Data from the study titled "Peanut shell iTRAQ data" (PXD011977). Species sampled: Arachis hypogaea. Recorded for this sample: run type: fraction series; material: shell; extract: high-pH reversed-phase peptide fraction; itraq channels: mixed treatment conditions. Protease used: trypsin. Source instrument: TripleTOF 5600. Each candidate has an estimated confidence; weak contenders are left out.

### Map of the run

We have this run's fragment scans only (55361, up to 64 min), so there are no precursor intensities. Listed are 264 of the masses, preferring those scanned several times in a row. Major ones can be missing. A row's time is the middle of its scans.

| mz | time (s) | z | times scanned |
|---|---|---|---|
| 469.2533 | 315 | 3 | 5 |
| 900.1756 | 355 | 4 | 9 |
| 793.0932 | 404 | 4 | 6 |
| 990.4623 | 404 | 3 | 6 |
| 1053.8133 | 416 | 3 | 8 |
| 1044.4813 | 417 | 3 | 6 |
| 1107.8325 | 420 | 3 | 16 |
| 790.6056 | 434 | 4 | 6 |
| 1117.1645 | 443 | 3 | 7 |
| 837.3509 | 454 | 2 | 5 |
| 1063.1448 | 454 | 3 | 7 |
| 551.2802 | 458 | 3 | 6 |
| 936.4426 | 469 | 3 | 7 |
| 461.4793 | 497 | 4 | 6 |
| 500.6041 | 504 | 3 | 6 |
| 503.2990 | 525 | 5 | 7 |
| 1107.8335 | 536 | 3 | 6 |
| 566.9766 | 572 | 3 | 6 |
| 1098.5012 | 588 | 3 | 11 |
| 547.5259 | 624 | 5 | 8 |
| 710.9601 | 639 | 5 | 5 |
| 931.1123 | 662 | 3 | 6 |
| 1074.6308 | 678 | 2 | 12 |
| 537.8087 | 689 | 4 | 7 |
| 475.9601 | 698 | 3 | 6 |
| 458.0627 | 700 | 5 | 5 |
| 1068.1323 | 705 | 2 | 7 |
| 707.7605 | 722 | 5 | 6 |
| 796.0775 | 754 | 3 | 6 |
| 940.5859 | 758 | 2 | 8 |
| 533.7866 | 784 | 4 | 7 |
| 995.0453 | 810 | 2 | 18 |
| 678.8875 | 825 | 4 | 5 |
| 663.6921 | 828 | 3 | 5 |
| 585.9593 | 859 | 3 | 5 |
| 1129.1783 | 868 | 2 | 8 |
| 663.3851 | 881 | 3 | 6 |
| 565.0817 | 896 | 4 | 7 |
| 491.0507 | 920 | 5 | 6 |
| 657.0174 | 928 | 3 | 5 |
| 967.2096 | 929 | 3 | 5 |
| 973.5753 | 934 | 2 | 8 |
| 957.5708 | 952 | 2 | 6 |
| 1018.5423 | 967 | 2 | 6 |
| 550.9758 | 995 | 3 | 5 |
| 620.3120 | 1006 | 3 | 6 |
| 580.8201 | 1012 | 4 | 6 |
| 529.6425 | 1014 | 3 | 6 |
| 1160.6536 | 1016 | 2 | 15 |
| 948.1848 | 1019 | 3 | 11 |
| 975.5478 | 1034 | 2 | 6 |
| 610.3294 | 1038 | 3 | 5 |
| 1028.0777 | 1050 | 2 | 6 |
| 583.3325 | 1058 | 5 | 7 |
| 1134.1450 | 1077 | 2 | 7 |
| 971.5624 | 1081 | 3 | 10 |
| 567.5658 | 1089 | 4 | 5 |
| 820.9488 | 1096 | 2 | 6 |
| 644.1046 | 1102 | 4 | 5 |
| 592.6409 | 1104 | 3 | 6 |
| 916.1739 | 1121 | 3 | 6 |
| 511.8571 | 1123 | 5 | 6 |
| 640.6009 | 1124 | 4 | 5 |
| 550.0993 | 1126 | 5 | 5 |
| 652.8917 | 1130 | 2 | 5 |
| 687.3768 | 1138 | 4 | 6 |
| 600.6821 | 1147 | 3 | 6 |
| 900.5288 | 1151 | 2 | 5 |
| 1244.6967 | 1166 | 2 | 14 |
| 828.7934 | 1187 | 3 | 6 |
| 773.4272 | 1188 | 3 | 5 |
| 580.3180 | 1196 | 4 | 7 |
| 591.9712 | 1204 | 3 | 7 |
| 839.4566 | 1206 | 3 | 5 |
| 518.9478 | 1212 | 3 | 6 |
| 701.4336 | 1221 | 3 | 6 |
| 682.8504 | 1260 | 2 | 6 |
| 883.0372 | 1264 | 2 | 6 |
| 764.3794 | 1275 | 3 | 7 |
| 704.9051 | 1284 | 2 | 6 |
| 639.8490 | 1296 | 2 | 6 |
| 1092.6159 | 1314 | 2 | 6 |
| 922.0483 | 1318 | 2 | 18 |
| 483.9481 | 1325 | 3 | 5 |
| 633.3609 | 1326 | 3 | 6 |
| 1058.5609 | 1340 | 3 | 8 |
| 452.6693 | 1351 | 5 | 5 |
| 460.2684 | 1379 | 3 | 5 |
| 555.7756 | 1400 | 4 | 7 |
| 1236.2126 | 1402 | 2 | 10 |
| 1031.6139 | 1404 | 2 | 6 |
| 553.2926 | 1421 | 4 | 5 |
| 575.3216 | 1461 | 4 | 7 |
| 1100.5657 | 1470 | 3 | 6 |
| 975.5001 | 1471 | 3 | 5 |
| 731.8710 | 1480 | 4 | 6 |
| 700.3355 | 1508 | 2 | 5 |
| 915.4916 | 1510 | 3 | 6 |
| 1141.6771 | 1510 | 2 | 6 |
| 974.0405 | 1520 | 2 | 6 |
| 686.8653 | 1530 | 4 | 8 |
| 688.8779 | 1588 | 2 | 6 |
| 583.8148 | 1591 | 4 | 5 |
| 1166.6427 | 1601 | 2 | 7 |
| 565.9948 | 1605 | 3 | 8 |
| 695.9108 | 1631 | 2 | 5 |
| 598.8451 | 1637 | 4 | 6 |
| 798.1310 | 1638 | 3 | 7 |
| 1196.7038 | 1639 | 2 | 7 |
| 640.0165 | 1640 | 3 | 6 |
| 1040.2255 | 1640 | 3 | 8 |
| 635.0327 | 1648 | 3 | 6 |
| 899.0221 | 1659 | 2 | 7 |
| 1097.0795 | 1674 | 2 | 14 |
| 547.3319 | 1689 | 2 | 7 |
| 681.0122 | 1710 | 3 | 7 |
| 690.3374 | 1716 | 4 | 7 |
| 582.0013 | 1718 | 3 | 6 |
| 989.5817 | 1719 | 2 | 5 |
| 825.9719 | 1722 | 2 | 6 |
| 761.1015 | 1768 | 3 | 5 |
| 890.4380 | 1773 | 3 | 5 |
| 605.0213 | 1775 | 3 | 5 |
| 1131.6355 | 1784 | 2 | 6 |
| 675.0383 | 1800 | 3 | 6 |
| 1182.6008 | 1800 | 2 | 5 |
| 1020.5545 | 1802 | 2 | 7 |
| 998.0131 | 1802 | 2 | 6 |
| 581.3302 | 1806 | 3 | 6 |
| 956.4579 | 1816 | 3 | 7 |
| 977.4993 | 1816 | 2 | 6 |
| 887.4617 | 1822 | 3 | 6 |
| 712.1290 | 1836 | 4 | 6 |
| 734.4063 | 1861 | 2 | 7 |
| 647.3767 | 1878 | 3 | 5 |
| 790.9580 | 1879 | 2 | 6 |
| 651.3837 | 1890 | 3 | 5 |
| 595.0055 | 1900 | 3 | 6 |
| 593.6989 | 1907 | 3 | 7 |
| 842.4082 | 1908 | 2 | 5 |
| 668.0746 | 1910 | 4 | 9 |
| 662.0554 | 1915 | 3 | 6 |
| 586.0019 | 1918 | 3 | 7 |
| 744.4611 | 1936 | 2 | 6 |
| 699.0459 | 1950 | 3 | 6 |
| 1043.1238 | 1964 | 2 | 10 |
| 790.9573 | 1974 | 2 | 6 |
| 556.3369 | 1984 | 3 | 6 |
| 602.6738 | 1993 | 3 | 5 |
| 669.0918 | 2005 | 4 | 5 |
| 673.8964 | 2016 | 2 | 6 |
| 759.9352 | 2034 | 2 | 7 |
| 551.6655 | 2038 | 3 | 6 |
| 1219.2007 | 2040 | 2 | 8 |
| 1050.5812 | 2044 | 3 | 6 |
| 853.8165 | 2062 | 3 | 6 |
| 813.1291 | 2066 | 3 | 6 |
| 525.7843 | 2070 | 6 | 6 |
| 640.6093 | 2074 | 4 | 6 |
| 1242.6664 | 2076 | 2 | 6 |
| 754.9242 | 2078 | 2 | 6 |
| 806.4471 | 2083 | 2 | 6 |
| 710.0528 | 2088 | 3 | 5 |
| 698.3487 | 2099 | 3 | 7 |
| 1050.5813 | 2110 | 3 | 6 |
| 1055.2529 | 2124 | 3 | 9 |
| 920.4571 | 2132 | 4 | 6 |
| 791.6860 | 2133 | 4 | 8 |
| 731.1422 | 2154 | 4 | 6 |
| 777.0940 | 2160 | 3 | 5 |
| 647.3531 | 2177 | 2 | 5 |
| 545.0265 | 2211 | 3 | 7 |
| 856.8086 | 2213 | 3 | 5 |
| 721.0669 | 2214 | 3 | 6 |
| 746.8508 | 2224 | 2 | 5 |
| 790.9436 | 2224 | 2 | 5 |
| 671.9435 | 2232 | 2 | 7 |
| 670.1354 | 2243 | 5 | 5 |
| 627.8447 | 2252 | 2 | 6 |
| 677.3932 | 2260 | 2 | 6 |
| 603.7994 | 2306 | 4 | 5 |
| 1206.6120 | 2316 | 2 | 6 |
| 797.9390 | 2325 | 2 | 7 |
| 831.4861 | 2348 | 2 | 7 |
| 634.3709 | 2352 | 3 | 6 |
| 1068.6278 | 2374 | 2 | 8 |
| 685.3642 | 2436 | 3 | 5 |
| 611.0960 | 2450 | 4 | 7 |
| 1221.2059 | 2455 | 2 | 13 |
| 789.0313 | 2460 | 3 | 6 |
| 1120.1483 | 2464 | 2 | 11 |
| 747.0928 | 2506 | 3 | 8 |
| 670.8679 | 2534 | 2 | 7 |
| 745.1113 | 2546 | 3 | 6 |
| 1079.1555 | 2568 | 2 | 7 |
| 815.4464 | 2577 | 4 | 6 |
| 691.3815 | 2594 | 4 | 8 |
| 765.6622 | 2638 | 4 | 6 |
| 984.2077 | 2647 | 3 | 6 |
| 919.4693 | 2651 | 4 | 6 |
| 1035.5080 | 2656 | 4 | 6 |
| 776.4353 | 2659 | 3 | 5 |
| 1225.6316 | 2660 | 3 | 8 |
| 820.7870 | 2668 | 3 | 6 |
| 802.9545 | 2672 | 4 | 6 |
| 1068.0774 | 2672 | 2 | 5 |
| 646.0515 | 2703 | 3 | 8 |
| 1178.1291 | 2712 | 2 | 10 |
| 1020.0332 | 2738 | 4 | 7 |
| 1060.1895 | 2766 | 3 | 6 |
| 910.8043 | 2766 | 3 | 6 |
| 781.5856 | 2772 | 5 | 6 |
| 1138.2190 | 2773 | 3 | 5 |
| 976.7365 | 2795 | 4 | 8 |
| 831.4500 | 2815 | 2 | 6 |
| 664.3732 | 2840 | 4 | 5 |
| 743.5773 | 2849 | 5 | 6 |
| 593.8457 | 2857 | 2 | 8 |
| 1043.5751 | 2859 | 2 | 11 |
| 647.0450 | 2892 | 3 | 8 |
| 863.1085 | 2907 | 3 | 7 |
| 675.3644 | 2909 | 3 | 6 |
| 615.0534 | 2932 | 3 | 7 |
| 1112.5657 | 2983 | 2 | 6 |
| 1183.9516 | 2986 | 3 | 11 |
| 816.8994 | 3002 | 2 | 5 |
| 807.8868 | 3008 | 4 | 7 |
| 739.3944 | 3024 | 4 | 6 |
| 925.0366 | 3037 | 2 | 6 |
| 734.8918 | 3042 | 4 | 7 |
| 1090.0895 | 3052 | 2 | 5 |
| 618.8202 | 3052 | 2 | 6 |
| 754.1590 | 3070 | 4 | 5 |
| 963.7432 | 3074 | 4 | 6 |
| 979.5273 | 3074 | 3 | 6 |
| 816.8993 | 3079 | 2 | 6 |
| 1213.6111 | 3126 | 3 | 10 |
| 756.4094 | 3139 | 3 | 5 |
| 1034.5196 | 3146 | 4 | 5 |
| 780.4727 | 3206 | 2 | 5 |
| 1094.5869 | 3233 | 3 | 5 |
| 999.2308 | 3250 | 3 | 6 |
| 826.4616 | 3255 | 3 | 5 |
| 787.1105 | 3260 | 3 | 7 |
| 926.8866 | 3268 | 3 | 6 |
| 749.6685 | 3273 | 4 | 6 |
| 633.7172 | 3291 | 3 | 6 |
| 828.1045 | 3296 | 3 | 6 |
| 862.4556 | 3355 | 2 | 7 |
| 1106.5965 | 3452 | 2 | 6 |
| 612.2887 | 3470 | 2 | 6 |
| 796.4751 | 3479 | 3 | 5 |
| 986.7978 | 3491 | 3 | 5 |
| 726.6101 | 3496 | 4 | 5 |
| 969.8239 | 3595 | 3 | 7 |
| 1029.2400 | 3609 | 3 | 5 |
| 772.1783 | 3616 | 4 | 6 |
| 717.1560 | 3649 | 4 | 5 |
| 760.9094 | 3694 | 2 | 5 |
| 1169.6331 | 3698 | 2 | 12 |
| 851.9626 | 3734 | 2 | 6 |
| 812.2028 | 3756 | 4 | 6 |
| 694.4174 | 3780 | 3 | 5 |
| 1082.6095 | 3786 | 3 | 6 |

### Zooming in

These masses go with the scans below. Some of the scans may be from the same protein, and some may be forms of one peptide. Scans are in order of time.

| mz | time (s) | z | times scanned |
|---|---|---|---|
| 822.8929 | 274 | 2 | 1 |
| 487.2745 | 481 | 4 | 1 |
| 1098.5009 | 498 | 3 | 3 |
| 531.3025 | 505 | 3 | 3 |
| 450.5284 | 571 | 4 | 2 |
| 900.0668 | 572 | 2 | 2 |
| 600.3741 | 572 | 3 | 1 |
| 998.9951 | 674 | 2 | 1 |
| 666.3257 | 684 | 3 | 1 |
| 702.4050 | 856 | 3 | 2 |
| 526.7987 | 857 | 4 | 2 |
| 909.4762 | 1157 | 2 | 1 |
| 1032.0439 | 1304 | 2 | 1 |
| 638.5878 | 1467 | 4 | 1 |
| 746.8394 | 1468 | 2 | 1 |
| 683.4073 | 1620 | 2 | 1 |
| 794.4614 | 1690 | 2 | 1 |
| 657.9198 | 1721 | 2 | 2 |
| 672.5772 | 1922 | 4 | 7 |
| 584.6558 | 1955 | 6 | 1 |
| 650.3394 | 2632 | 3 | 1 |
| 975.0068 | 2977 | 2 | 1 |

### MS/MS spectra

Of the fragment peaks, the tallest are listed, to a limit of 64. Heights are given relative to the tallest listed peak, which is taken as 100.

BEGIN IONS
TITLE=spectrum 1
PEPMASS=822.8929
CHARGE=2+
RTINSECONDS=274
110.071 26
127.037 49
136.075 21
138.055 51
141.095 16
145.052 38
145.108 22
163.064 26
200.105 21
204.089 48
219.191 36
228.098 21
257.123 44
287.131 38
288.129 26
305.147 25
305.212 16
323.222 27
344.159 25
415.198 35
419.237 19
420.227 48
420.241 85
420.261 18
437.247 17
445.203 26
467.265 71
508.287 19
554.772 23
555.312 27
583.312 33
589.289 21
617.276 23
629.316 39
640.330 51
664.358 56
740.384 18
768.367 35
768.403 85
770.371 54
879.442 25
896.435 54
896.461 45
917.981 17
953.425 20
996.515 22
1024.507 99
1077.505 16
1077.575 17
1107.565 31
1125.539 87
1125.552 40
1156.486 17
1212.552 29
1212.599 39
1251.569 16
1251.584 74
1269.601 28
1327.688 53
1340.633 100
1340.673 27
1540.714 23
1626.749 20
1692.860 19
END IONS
Top hit: (itraq8)-DYGQQQTSGAQAS
ID confidence: 0.99
Could also be: n/a
Source protein: Oleosin Ara h 11.0102 (Ahy_A10g047467, Q45W86)
Ions assigned: 136.075 (imm. Y); 257.123 (internal-GAQ); 287.131 (y3-H2O); 305.147 (y3); 305.212 (cleaved tag); 344.159 (internal-SGAQ); 415.198 (y5-H2O); 420.241 (b1); 445.203 (internal-QQTS); 555.312 (a2); 583.312 (b2); 640.330 (b3); 896.435 (b5); 996.515 (a6); 1024.507 (b6); 1125.552 (b7); 1212.599 (b8); 1251.584 (b9-H2O); 1269.601 (b9); 1340.633 (b10)

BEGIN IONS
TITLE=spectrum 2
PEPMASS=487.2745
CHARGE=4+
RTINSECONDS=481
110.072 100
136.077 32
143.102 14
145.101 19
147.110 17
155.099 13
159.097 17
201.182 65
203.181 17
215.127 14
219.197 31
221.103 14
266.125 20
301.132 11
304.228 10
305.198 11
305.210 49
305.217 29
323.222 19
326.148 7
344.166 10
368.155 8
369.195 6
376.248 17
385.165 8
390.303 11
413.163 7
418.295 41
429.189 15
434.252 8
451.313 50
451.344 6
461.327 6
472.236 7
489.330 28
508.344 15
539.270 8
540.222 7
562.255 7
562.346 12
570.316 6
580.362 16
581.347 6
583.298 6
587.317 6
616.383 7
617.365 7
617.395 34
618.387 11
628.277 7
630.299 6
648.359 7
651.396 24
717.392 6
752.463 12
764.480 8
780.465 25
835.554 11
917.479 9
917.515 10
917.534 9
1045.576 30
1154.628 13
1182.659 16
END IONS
Top hit: (itraq8)-IAQYHQHLAEK(itraq8)
ID confidence: 0.99
Could also be: n/a
Source protein: ABC transporter domain-containing protein (Ahy_A08g039361, A0A445BWK1)
Ions assigned: 110.072 (imm. H); 136.077 (imm. Y); 266.125 (internal-HQ); 301.132 (internal-YH); 305.210 (cleaved tag); 390.303 (a1); 418.295 (b1); 429.189 (internal-QYH); 451.313 (y1); 489.330 (b2); 562.346 (y2-H2O); 580.362 (y2); 583.298 (b7-NH3 2+); 617.395 (b3); 648.359 (b8 2+); 651.396 (y3); 752.463 (a4); 764.480 (y4); 780.465 (b4); 917.515 (b5); 1045.576 (b6)

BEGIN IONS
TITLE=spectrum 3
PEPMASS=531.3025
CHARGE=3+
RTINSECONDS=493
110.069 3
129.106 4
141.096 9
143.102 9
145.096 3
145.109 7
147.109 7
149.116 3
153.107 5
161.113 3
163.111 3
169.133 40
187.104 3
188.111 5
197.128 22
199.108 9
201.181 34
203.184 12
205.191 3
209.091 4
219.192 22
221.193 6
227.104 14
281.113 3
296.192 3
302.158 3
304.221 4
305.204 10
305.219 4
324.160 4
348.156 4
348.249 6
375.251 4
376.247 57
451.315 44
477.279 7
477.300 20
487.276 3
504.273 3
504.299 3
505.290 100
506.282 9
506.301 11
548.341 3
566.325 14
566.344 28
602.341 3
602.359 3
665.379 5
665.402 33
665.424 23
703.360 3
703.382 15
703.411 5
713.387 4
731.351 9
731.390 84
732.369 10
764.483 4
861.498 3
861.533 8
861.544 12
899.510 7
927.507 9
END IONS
Top hit: (itraq8)-AEPEPVVDK(itraq8)
ID confidence: 0.99
Could also be: n/a
Source protein: Uncharacterized protein (Ahy_A05g023646, A0A445D4P4)
Ions assigned: 169.133 (internal-PV-CO); 197.128 (internal-PV); 199.108 (internal-EP-CO); 209.091 (internal-EP-H2O); 227.104 (internal-EP); 348.249 (a1); 376.247 (b1); 451.315 (y1); 477.300 (a2); 487.276 (b2-H2O); 505.290 (b2); 548.341 (y2-H2O); 566.344 (y2); 602.341 (b3); 665.424 (y3); 713.387 (b4-H2O); 731.390 (b4); 764.483 (y4); 861.533 (y5); 899.510 (a6); 927.507 (b6)

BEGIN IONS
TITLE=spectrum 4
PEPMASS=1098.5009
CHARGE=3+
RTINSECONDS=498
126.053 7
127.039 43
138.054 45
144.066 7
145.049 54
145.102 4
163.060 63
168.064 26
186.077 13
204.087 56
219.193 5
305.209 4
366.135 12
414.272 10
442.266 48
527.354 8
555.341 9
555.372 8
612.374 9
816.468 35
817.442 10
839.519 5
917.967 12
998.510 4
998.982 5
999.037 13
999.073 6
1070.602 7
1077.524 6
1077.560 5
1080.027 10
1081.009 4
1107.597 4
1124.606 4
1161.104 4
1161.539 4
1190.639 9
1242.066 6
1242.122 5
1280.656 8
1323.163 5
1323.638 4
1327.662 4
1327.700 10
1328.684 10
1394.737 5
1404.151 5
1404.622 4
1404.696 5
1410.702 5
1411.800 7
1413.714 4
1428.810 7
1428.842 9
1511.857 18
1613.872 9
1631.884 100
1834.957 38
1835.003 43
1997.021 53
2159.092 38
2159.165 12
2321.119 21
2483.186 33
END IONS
Top hit: unknown

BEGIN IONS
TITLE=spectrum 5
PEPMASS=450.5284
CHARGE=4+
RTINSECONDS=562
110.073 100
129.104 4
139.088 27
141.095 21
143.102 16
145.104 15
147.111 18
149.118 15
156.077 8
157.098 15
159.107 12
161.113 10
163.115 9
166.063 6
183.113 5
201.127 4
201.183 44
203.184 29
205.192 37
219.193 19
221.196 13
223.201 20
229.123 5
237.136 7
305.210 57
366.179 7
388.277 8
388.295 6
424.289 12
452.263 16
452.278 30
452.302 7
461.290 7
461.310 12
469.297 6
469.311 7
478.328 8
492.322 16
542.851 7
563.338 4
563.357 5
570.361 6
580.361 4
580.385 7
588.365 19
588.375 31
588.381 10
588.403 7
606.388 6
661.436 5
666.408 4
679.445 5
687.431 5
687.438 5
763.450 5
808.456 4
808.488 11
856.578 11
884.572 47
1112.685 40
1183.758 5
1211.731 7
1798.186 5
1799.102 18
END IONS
Top hit: (itraq8)-FK(itraq8)VEVHK(itraq8)
ID confidence: 0.98
Could also be: n/a
Source protein: Cysteine proteinase inhibitor (Ahy_A08g040602, A0A445C0E0)
Ions assigned: 110.073 (imm. H); 305.210 (cleaved tag); 424.289 (a1); 452.278 (b1); 492.322 (b3 2+); 570.361 (y2-H2O); 588.375 (y2); 606.388 (b5 2+); 666.408 (b6-NH3 2+); 687.438 (y3); 856.578 (a2); 884.572 (b2); 1112.685 (b4); 1183.758 (a5); 1211.731 (b5)

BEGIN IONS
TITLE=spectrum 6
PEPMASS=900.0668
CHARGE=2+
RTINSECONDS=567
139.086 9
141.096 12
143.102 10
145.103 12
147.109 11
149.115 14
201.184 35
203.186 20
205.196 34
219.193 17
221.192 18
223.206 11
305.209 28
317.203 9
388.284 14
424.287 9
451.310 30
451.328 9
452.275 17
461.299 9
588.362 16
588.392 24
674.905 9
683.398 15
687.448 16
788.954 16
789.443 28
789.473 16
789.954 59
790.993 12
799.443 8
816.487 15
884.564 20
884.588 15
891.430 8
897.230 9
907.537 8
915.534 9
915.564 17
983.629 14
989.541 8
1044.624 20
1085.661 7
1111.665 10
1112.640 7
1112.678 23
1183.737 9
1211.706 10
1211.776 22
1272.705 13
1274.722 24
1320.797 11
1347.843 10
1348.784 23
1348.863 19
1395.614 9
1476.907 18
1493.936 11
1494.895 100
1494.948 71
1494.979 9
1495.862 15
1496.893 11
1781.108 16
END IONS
The same neutral mass as scan 5, at another charge and at about the same time. The peaks in common include scan 5's b1, b2, b4, y2 and y3.
Top hit: (itraq8)-FK(itraq8)VEVHK(itraq8)
ID confidence: 0.95
Could also be: n/a
Source protein: Cysteine proteinase inhibitor (Ahy_A08g040602, A0A445C0E0)
Ions assigned: 305.209 (cleaved tag); 424.287 (a1); 451.310 (y1); 452.275 (b1); 588.362 (y2); 674.905 (b6 2+); 687.448 (y3); 799.443 (y4-NH3); 816.487 (y4); 884.588 (b2); 915.564 (y5); 983.629 (b3); 1112.678 (b4); 1211.776 (b5); 1347.843 (y6)

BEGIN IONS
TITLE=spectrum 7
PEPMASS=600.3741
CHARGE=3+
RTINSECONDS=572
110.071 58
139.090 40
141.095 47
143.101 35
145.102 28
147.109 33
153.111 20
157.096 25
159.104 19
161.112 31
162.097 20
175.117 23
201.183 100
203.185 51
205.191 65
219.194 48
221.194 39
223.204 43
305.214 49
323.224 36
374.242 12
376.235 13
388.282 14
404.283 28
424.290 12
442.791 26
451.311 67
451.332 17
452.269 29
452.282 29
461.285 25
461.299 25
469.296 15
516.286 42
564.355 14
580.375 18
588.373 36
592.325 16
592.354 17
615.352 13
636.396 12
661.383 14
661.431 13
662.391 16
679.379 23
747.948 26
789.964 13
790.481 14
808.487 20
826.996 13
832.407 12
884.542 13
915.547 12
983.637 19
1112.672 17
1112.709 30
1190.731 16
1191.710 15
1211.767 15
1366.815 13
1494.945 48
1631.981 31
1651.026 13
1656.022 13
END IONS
Same neutral mass as scan 5, in a different charge state and at about the same time. Recurring here: scan 5's b1, b4 and y2.
Top hit: (itraq8)-FK(itraq8)VEVHK(itraq8)
ID confidence: 0.98
Could also be: n/a
Source protein: Cysteine proteinase inhibitor (Ahy_A08g040602, A0A445C0E0)
Ions assigned: 110.071 (imm. H); 424.290 (a1); 442.791 (b2 2+); 451.311 (y1); 452.282 (b1); 588.373 (y2); 915.547 (y5); 983.637 (b3); 1112.709 (b4); 1211.767 (b5)

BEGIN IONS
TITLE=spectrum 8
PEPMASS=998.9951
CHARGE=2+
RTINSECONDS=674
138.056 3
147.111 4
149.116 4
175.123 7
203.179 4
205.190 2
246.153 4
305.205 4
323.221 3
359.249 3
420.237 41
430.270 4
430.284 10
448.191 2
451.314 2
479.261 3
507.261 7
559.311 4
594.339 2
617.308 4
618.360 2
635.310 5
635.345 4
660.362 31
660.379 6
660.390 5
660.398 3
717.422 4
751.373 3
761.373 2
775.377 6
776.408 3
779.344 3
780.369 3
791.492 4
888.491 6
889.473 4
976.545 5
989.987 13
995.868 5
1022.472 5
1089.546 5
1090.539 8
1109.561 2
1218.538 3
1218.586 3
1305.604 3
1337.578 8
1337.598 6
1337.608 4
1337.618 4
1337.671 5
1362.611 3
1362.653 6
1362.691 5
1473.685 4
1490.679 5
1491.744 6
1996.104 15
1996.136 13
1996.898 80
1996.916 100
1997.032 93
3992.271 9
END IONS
Top hit: (itraq8)-DSQGSENSLDTEALAR
ID confidence: 0.99
Could also be: n/a
Source protein: a variant or close relative of Cysteine proteinase inhibitor (Ahy_A08g040602, A0A445C0E0)
Ions assigned: 246.153 (y2); 420.237 (b1); 430.284 (y4); 479.261 (y9-H2O 2+); 507.261 (b2); 559.311 (y5); 617.308 (b3-H2O); 660.362 (y6); 761.373 (b5-H2O); 775.377 (y7); 780.369 (y15-H2O 2+); 888.491 (y8); 989.987 (parent-H2O 2+); 1022.472 (b7); 1089.546 (y10); 1218.586 (y11); 1305.604 (y12); 1337.608 (b10); 1362.653 (y13); 1473.685 (y14-NH3); 1490.679 (y14)

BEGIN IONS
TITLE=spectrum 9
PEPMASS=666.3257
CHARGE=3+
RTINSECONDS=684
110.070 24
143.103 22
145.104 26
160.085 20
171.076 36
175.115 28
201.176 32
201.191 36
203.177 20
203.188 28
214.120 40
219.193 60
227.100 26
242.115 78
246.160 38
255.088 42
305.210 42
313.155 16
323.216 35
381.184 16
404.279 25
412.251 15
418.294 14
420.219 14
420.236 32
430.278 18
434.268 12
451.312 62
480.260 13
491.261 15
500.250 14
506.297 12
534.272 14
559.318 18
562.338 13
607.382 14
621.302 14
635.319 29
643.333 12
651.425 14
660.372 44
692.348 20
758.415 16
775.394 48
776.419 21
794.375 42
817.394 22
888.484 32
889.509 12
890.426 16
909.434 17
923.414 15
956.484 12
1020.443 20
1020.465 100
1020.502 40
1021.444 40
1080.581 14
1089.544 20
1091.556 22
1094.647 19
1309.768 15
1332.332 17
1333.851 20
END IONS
Same neutral mass as scan 8, at another charge and at about the same time. Recurring here: scan 8's b1, y2, y4, y5, y6, y7, y8 and y10.
Top hit: (itraq8)-DSQGSENSLDTEALAR
ID confidence: 0.99
Could also be: n/a
Source protein: a variant or close relative of Cysteine proteinase inhibitor (Ahy_A08g040602, A0A445C0E0)
Ions assigned: 246.160 (y2); 305.210 (cleaved tag); 420.236 (b1); 430.278 (y4); 559.318 (y5); 635.319 (b3); 643.333 (y6-NH3); 660.372 (y6); 692.348 (b4); 775.394 (y7); 888.484 (y8); 890.426 (b6-H2O); 1089.544 (y10)

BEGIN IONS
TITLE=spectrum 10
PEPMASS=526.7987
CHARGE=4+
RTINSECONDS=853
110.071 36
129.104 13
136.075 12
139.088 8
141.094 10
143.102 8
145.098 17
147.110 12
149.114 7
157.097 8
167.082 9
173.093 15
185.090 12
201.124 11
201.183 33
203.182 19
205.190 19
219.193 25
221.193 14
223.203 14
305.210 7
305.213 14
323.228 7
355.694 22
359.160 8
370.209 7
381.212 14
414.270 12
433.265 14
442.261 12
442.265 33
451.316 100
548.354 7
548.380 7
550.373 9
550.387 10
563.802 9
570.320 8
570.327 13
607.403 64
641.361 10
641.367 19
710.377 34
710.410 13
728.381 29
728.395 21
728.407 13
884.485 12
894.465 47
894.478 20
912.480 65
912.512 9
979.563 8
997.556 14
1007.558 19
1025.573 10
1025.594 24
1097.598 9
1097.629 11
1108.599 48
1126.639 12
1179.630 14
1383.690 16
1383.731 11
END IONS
Top hit: (itraq8)-HAGASPSITAADLGVK(itraq8) selected as M+1
ID confidence: 0.99
Could also be: n/a
Source protein: Cysteine proteinase inhibitor (Ahy_A08g040602, A0A445C0E0)
Ions assigned: 110.071 (imm. H); 145.098 (internal-TA-CO); 157.097 (internal-GV); 167.082 (internal-SP-H2O); 173.093 (internal-TA); 185.090 (internal-SP); 201.124 (internal-SI); 305.210 (cleaved tag); 355.694 (b5-H2O 2+); 414.270 (a1); 442.265 (b1); 451.316 (y1); 550.387 (y2); 563.802 (b9 2+); 570.327 (b3); 607.403 (y3); 641.367 (b4); 710.377 (b5-H2O); 728.395 (b5); 884.485 (a7); 894.478 (b7-H2O); 912.480 (b7); 1007.558 (b8-H2O); 1025.573 (b8); 1108.599 (b9-H2O); 1179.630 (b10-H2O); 1383.731 (b12)

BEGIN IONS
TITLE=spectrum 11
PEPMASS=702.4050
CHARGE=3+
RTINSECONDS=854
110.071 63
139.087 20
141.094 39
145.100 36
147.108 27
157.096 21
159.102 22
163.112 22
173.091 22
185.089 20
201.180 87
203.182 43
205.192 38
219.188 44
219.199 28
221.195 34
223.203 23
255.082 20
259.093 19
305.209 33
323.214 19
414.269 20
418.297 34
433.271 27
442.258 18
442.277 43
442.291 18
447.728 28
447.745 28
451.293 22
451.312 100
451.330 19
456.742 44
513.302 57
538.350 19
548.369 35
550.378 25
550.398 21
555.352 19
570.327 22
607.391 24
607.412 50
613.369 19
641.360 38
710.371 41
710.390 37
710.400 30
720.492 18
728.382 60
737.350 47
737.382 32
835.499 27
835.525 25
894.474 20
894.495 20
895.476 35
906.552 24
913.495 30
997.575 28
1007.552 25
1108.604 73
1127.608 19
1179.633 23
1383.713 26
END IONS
Top hit: (itraq8)-HAGASPSITAADLGVK(itraq8) selected as M+2
ID confidence: 0.99
Could also be: n/a
Source protein: Cysteine proteinase inhibitor (Ahy_A08g040602, A0A445C0E0)
Ions assigned: 110.071 (imm. H); 305.209 (cleaved tag); 414.269 (a1); 442.277 (b1); 447.745 (b7-H2O 2+); 451.312 (y1); 456.742 (b7 2+); 513.302 (b2); 550.378 (y2); 570.327 (b3); 607.412 (y3); 613.369 (a4); 641.360 (b4); 710.390 (b5-H2O); 720.492 (y4); 728.382 (b5); 835.525 (y5); 894.474 (b7-H2O); 895.476 (b7-H2O 13C); 906.552 (y6); 1007.552 (b8-H2O); 1108.604 (b9-H2O); 1179.633 (b10-H2O); 1383.713 (b12)

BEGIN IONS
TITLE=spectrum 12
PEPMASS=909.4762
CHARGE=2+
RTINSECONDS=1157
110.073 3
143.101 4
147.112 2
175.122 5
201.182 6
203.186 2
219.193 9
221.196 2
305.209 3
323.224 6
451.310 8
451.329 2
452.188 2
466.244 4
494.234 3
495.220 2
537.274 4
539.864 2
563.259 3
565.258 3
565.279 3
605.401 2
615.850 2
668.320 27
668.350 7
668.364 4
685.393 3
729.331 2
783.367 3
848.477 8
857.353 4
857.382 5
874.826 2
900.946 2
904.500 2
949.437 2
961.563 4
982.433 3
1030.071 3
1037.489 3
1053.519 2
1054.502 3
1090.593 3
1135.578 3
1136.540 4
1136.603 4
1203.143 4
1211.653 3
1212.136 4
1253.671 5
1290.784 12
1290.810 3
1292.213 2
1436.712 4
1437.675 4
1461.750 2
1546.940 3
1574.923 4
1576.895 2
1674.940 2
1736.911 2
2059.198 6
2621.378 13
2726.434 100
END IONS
Top hit: LAGDHAYEIYSFK(itraq8)
ID confidence: 0.90
Could also be: n/a
Source protein: Uncharacterized protein (Ahy_A05g023646, A0A445D4P4)
Ions assigned: 110.073 (imm. H); 305.209 (cleaved tag); 451.310 (y1); 494.234 (b5); 537.274 (a6); 565.279 (b6); 848.477 (y4); 857.382 (b8); 900.946 (parent-NH3 2+); 961.563 (y5); 1090.593 (y6); 1253.671 (y7); 1461.750 (y9)

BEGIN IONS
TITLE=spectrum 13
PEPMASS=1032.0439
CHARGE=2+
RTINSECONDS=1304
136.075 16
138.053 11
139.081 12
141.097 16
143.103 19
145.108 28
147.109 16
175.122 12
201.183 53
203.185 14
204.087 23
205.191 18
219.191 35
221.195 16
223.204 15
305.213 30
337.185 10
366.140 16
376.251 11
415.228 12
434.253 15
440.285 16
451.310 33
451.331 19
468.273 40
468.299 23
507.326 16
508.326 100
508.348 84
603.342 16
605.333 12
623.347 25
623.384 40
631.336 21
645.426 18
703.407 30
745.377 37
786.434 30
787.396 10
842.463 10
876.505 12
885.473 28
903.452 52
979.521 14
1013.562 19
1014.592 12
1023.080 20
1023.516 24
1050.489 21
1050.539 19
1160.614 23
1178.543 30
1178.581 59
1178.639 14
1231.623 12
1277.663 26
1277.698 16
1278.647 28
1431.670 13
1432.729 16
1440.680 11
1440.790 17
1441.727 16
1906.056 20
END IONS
Top hit: (itraq8)-YYNSAFQVYN(deam)GK(itraq8)
ID confidence: 0.98
Could also be: n/a
Source protein: Subtilisin-like protease (Ahy_A04g017840, A0A445DC69)
Ions assigned: 136.075 (imm. Y); 305.213 (cleaved tag); 440.285 (a1); 451.310 (y1); 468.273 (b1); 508.348 (y2); 603.342 (a2); 631.336 (b2); 745.377 (b3); 786.434 (y4); 903.452 (b5); 1013.562 (y6); 1023.516 (parent-NH3 2+); 1050.539 (b6); 1160.614 (y7); 1178.581 (b7); 1277.663 (b8); 1432.729 (y10)

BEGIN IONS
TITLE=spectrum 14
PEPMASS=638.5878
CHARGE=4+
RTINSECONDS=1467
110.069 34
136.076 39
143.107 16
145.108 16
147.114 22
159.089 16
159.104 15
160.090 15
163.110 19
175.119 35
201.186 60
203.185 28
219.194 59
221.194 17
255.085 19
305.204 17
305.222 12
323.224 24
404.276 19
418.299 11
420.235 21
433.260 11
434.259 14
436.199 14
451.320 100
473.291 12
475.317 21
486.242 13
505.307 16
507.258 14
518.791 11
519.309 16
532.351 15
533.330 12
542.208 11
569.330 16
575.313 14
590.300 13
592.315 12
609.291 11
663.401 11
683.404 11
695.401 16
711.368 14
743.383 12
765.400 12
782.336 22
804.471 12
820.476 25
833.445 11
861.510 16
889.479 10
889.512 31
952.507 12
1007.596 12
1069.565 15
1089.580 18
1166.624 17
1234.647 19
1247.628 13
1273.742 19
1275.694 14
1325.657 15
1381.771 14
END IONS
Top hit: no confident match

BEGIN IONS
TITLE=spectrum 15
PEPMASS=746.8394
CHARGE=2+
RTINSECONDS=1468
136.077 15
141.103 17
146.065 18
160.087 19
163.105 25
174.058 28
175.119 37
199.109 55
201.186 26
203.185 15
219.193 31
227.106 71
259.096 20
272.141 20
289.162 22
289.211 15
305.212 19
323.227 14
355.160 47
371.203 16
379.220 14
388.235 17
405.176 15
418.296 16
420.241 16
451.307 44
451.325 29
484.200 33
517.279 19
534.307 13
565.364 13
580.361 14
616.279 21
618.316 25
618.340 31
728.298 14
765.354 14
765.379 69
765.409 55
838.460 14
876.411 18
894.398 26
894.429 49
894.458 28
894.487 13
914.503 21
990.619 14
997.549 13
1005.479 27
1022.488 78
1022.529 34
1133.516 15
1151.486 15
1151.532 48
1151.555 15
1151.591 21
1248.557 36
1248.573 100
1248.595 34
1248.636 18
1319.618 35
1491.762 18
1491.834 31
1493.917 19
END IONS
Top hit: unidentified

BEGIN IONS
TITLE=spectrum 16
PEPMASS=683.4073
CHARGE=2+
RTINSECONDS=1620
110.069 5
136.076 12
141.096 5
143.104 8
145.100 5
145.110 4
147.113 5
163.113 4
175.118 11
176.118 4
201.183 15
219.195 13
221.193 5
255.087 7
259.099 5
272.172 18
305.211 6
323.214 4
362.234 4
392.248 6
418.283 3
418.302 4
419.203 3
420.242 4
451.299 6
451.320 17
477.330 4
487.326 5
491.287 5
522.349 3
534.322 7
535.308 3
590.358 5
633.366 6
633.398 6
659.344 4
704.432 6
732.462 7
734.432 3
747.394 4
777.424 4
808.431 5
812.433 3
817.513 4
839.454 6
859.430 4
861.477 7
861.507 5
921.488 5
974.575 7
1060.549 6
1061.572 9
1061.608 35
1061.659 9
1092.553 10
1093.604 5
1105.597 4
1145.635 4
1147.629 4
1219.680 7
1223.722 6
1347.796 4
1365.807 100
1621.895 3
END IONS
Top hit: (itraq8)-SLGAAIIFNR
ID confidence: 0.90
Could also be: n/a
Source protein: PA domain-containing protein (Ahy_A05g024634, A0A445D6A2)
Ions assigned: 175.118 (y1); 392.248 (b1); 419.203 (y3-NH3); 477.330 (a2); 487.326 (b2-H2O); 633.398 (b4); 704.432 (b5); 817.513 (b6); 861.507 (y8); 974.575 (y9)

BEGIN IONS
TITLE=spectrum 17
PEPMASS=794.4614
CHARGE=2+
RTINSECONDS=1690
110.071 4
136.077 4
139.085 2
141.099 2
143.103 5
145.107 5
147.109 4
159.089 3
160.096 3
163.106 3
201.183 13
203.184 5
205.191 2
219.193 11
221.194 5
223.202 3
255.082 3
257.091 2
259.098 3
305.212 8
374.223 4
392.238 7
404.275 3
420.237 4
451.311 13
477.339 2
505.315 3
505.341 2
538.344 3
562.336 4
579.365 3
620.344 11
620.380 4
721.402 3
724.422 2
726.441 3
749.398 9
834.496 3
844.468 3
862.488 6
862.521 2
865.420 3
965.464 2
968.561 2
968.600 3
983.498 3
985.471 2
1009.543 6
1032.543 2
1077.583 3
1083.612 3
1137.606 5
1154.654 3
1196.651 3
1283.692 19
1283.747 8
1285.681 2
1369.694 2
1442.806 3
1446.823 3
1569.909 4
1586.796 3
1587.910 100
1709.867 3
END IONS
Top hit: (itraq8)-SLDELFQK(itraq8)
ID confidence: 0.90
Could also be: (itraq8)-SLDEIFQK(itraq8) - 0.10
Leucine and isoleucine cannot be told apart here.
Source protein: Armadillo-like repeats domain-containing protein (Ahy_A08g040696, A0A445BZZ7)
Ions assigned (top candidate): 305.212 (cleaved tag); 392.238 (b1); 451.311 (y1); 477.339 (a2); 505.315 (b2); 562.336 (y2-NH3); 579.365 (y2); 620.344 (b3); 721.402 (a4); 726.441 (y3); 749.398 (b4); 844.468 (b5-H2O); 862.488 (b5); 968.561 (y5); 1009.543 (b6); 1083.612 (y6); 1137.606 (b7); 1196.651 (y7); 1587.910 (parent)

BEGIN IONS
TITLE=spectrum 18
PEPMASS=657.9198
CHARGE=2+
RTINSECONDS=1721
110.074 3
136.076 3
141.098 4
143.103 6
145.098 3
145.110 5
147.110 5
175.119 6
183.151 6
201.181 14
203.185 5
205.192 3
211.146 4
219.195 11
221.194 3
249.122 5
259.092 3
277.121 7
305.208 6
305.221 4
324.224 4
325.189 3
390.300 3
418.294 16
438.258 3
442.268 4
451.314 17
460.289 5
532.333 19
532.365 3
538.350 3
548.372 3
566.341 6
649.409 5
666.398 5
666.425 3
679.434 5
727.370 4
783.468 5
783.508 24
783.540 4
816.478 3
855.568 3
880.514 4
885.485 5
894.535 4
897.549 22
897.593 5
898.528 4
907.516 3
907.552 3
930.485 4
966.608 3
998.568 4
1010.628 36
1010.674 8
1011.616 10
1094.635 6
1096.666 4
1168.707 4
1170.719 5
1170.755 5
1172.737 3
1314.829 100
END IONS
Top hit: (itraq8)-LNPLLLTAR
ID confidence: 0.99
Could also be: n/a
Source protein: Subtilisin-like protease (Ahy_A04g017840, A0A445DC69)
Ions assigned: 175.119 (y1); 325.189 (internal-NPL); 390.300 (a1); 418.294 (b1); 460.289 (y4); 532.333 (b2); 649.409 (parent-NH3 2+); 783.508 (y7); 855.568 (b5); 880.514 (y8-NH3); 897.549 (y8)

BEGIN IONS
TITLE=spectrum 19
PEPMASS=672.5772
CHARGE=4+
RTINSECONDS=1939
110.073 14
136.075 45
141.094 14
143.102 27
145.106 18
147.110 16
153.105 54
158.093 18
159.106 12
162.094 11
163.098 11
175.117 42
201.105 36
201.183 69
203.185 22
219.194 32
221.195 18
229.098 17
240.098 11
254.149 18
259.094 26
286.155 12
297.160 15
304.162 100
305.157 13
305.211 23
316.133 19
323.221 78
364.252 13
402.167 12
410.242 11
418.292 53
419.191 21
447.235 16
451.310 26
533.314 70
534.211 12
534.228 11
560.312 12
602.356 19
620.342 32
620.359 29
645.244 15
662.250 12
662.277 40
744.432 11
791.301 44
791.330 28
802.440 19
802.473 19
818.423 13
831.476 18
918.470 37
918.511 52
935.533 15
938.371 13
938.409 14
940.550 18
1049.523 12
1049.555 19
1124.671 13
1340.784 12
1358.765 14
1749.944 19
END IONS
Top hit: none found

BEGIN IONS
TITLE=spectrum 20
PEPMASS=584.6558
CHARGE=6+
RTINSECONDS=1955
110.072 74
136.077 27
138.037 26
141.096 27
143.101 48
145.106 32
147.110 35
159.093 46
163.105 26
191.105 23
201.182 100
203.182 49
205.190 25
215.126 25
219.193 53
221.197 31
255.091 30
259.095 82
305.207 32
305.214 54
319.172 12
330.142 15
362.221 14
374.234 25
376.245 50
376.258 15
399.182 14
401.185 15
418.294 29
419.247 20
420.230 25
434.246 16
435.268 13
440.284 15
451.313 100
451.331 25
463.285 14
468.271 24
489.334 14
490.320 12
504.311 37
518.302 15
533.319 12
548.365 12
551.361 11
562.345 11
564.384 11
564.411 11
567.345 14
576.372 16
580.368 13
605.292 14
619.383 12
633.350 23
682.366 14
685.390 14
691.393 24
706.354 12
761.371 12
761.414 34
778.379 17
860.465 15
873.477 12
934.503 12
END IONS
Top hit: (itraq8)-AQEQVVAGTMHHLTIEAIEAGEK(itraq8)K(itraq8)
ID confidence: 0.55
Could also be: n/a
Source protein: Cysteine proteinase inhibitor (Ahy_A08g040602, A0A445C0E0), if the peptide is right
Ions assigned: 110.072 (imm. H); 305.214 (cleaved tag); 376.245 (b1); 451.313 (y1); 504.311 (b2); 562.345 (y5-NH3 2+); 633.350 (b3); 761.414 (b4); 860.465 (b5)

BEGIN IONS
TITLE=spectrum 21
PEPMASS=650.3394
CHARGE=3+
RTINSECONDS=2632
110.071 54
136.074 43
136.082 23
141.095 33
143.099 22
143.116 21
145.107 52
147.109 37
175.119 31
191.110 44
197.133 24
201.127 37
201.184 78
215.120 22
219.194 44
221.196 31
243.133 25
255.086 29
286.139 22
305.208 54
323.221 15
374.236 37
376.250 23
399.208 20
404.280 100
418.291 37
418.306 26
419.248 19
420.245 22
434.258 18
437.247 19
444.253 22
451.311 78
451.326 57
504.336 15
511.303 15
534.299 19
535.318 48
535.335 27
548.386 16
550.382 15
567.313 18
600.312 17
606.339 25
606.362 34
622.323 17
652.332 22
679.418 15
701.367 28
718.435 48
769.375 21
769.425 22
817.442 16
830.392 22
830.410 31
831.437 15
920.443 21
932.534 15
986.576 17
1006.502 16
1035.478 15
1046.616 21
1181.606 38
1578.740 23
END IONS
Top hit: (itraq8)-VMAIGDN(deam)IETYYVR
ID confidence: 0.70
Could also be: (itraq8)-VMAIGDNIETYYVR selected as M+1 - 0.25
Either deamidation, or the instrument picked a heavier isotope.
Source protein: Uncharacterized protein (Ahy_A05g023646, A0A445D4P4)
Ions assigned (top candidate): 136.074 (imm. Y); 175.119 (y1); 404.280 (b1); 437.247 (y3); 535.318 (b2); 600.312 (y4); 606.362 (b3); 701.367 (y5); 830.410 (y6); 1006.502 (b7)

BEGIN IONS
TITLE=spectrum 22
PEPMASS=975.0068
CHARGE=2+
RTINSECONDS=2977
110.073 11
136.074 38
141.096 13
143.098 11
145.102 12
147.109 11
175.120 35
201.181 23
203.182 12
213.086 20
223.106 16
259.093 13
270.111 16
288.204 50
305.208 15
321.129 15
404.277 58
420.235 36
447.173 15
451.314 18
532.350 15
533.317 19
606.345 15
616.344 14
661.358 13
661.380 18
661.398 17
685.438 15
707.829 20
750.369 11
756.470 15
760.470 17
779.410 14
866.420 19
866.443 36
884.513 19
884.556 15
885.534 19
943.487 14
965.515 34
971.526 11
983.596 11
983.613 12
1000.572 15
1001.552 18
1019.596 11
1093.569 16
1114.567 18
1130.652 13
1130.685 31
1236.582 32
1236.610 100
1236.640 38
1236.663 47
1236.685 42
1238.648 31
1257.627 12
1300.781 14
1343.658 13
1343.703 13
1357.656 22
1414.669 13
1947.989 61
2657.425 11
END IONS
Top hit: (itraq8)-VMAIGDN(deam)IETYYVR
ID confidence: 0.45
Could also be: n/a
Source protein: Uncharacterized protein (Ahy_A05g023646, A0A445D4P4), if the peptide is right
Ions assigned: 136.074 (imm. Y); 175.120 (y1); 404.277 (b1); 943.487 (y7); 1343.658 (y11); 1414.669 (y12)

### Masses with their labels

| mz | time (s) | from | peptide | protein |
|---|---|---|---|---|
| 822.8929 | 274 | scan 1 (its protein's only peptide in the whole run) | (itraq8)-DYGQQQTSGAQAS | Ahy_A10g047467 (rests on one peptide) |
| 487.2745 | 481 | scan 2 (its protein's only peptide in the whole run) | (itraq8)-IAQYHQHLAEK(itraq8) | ABC transporter domain-containing protein (A0A445BWK1) (rests on one peptide) |
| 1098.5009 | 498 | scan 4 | unknown | - |
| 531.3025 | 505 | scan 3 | (itraq8)-AEPEPVVDK(itraq8) | Uncharacterized protein (A0A445D4P4) |
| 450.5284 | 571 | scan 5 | (itraq8)-FK(itraq8)VEVHK(itraq8) | Cysteine proteinase inhibitor (A0A445C0E0) |
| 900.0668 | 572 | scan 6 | (itraq8)-FK(itraq8)VEVHK(itraq8) | Cysteine proteinase inhibitor (A0A445C0E0) |
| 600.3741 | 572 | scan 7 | (itraq8)-FK(itraq8)VEVHK(itraq8) | Cysteine proteinase inhibitor (A0A445C0E0) |
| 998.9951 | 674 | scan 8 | (itraq8)-DSQGSENSLDTEALAR | a variant or close relative of Cysteine proteinase inhibitor (A0A445C0E0) |
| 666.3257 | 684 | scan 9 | (itraq8)-DSQGSENSLDTEALAR | a variant or close relative of Cysteine proteinase inhibitor (A0A445C0E0) |
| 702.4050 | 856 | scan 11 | (itraq8)-HAGASPSITAADLGVK(itraq8) selected as M+2 | Cysteine proteinase inhibitor (A0A445C0E0) |
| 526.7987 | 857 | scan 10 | (itraq8)-HAGASPSITAADLGVK(itraq8) selected as M+1 | Cysteine proteinase inhibitor (A0A445C0E0) |
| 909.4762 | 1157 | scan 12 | LAGDHAYEIYSFK(itraq8) | Uncharacterized protein (A0A445D4P4) |
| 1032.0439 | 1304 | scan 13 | (itraq8)-YYNSAFQVYN(deam)GK(itraq8) | Subtilisin-like protease (A0A445DC69) |
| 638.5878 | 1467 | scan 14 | unknown | - |
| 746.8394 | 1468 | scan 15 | unknown | - |
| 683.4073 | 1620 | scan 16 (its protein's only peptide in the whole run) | (itraq8)-SLGAAIIFNR | PA domain-containing protein (A0A445D6A2) (rests on one peptide) |
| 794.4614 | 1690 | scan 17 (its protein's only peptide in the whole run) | (itraq8)-SLDELFQK(itraq8) | Armadillo-like repeats domain-containing protein (A0A445BZZ7) (rests on one peptide) |
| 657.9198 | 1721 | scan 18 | (itraq8)-LNPLLLTAR | Subtilisin-like protease (A0A445DC69) |
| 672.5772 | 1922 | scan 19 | unknown | - |
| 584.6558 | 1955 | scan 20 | (itraq8)-AQEQVVAGTMHHLTIEAIEAGEK(itraq8)K(itraq8) (uncertain) | Cysteine proteinase inhibitor (A0A445C0E0), if the peptide is right |
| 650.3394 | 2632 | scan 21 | (itraq8)-VMAIGDN(deam)IETYYVR (uncertain) | Uncharacterized protein (A0A445D4P4) |
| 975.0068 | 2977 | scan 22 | (itraq8)-VMAIGDN(deam)IETYYVR (only a guess) | Uncharacterized protein (A0A445D4P4), if the peptide is right |

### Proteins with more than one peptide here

- Scans 3, 12 and 21: 3 peptides of Uncharacterized protein (Ahy_A05g023646, A0A445D4P4). These scans cover residues 25-33, 143-155 and 179-192 of its 210 residues. Scan 22 may belong here too.
- Scans 5, 6, 7, 8, 9, 10 and 11: 3 peptides of Cysteine proteinase inhibitor (Ahy_A08g040602, A0A445C0E0) or of its close relatives. Scan 20 may belong here too.
- Scans 13 and 18: 2 peptides of Subtilisin-like protease (Ahy_A04g017840, A0A445DC69). These scans cover residues 210-230 of its 808 residues.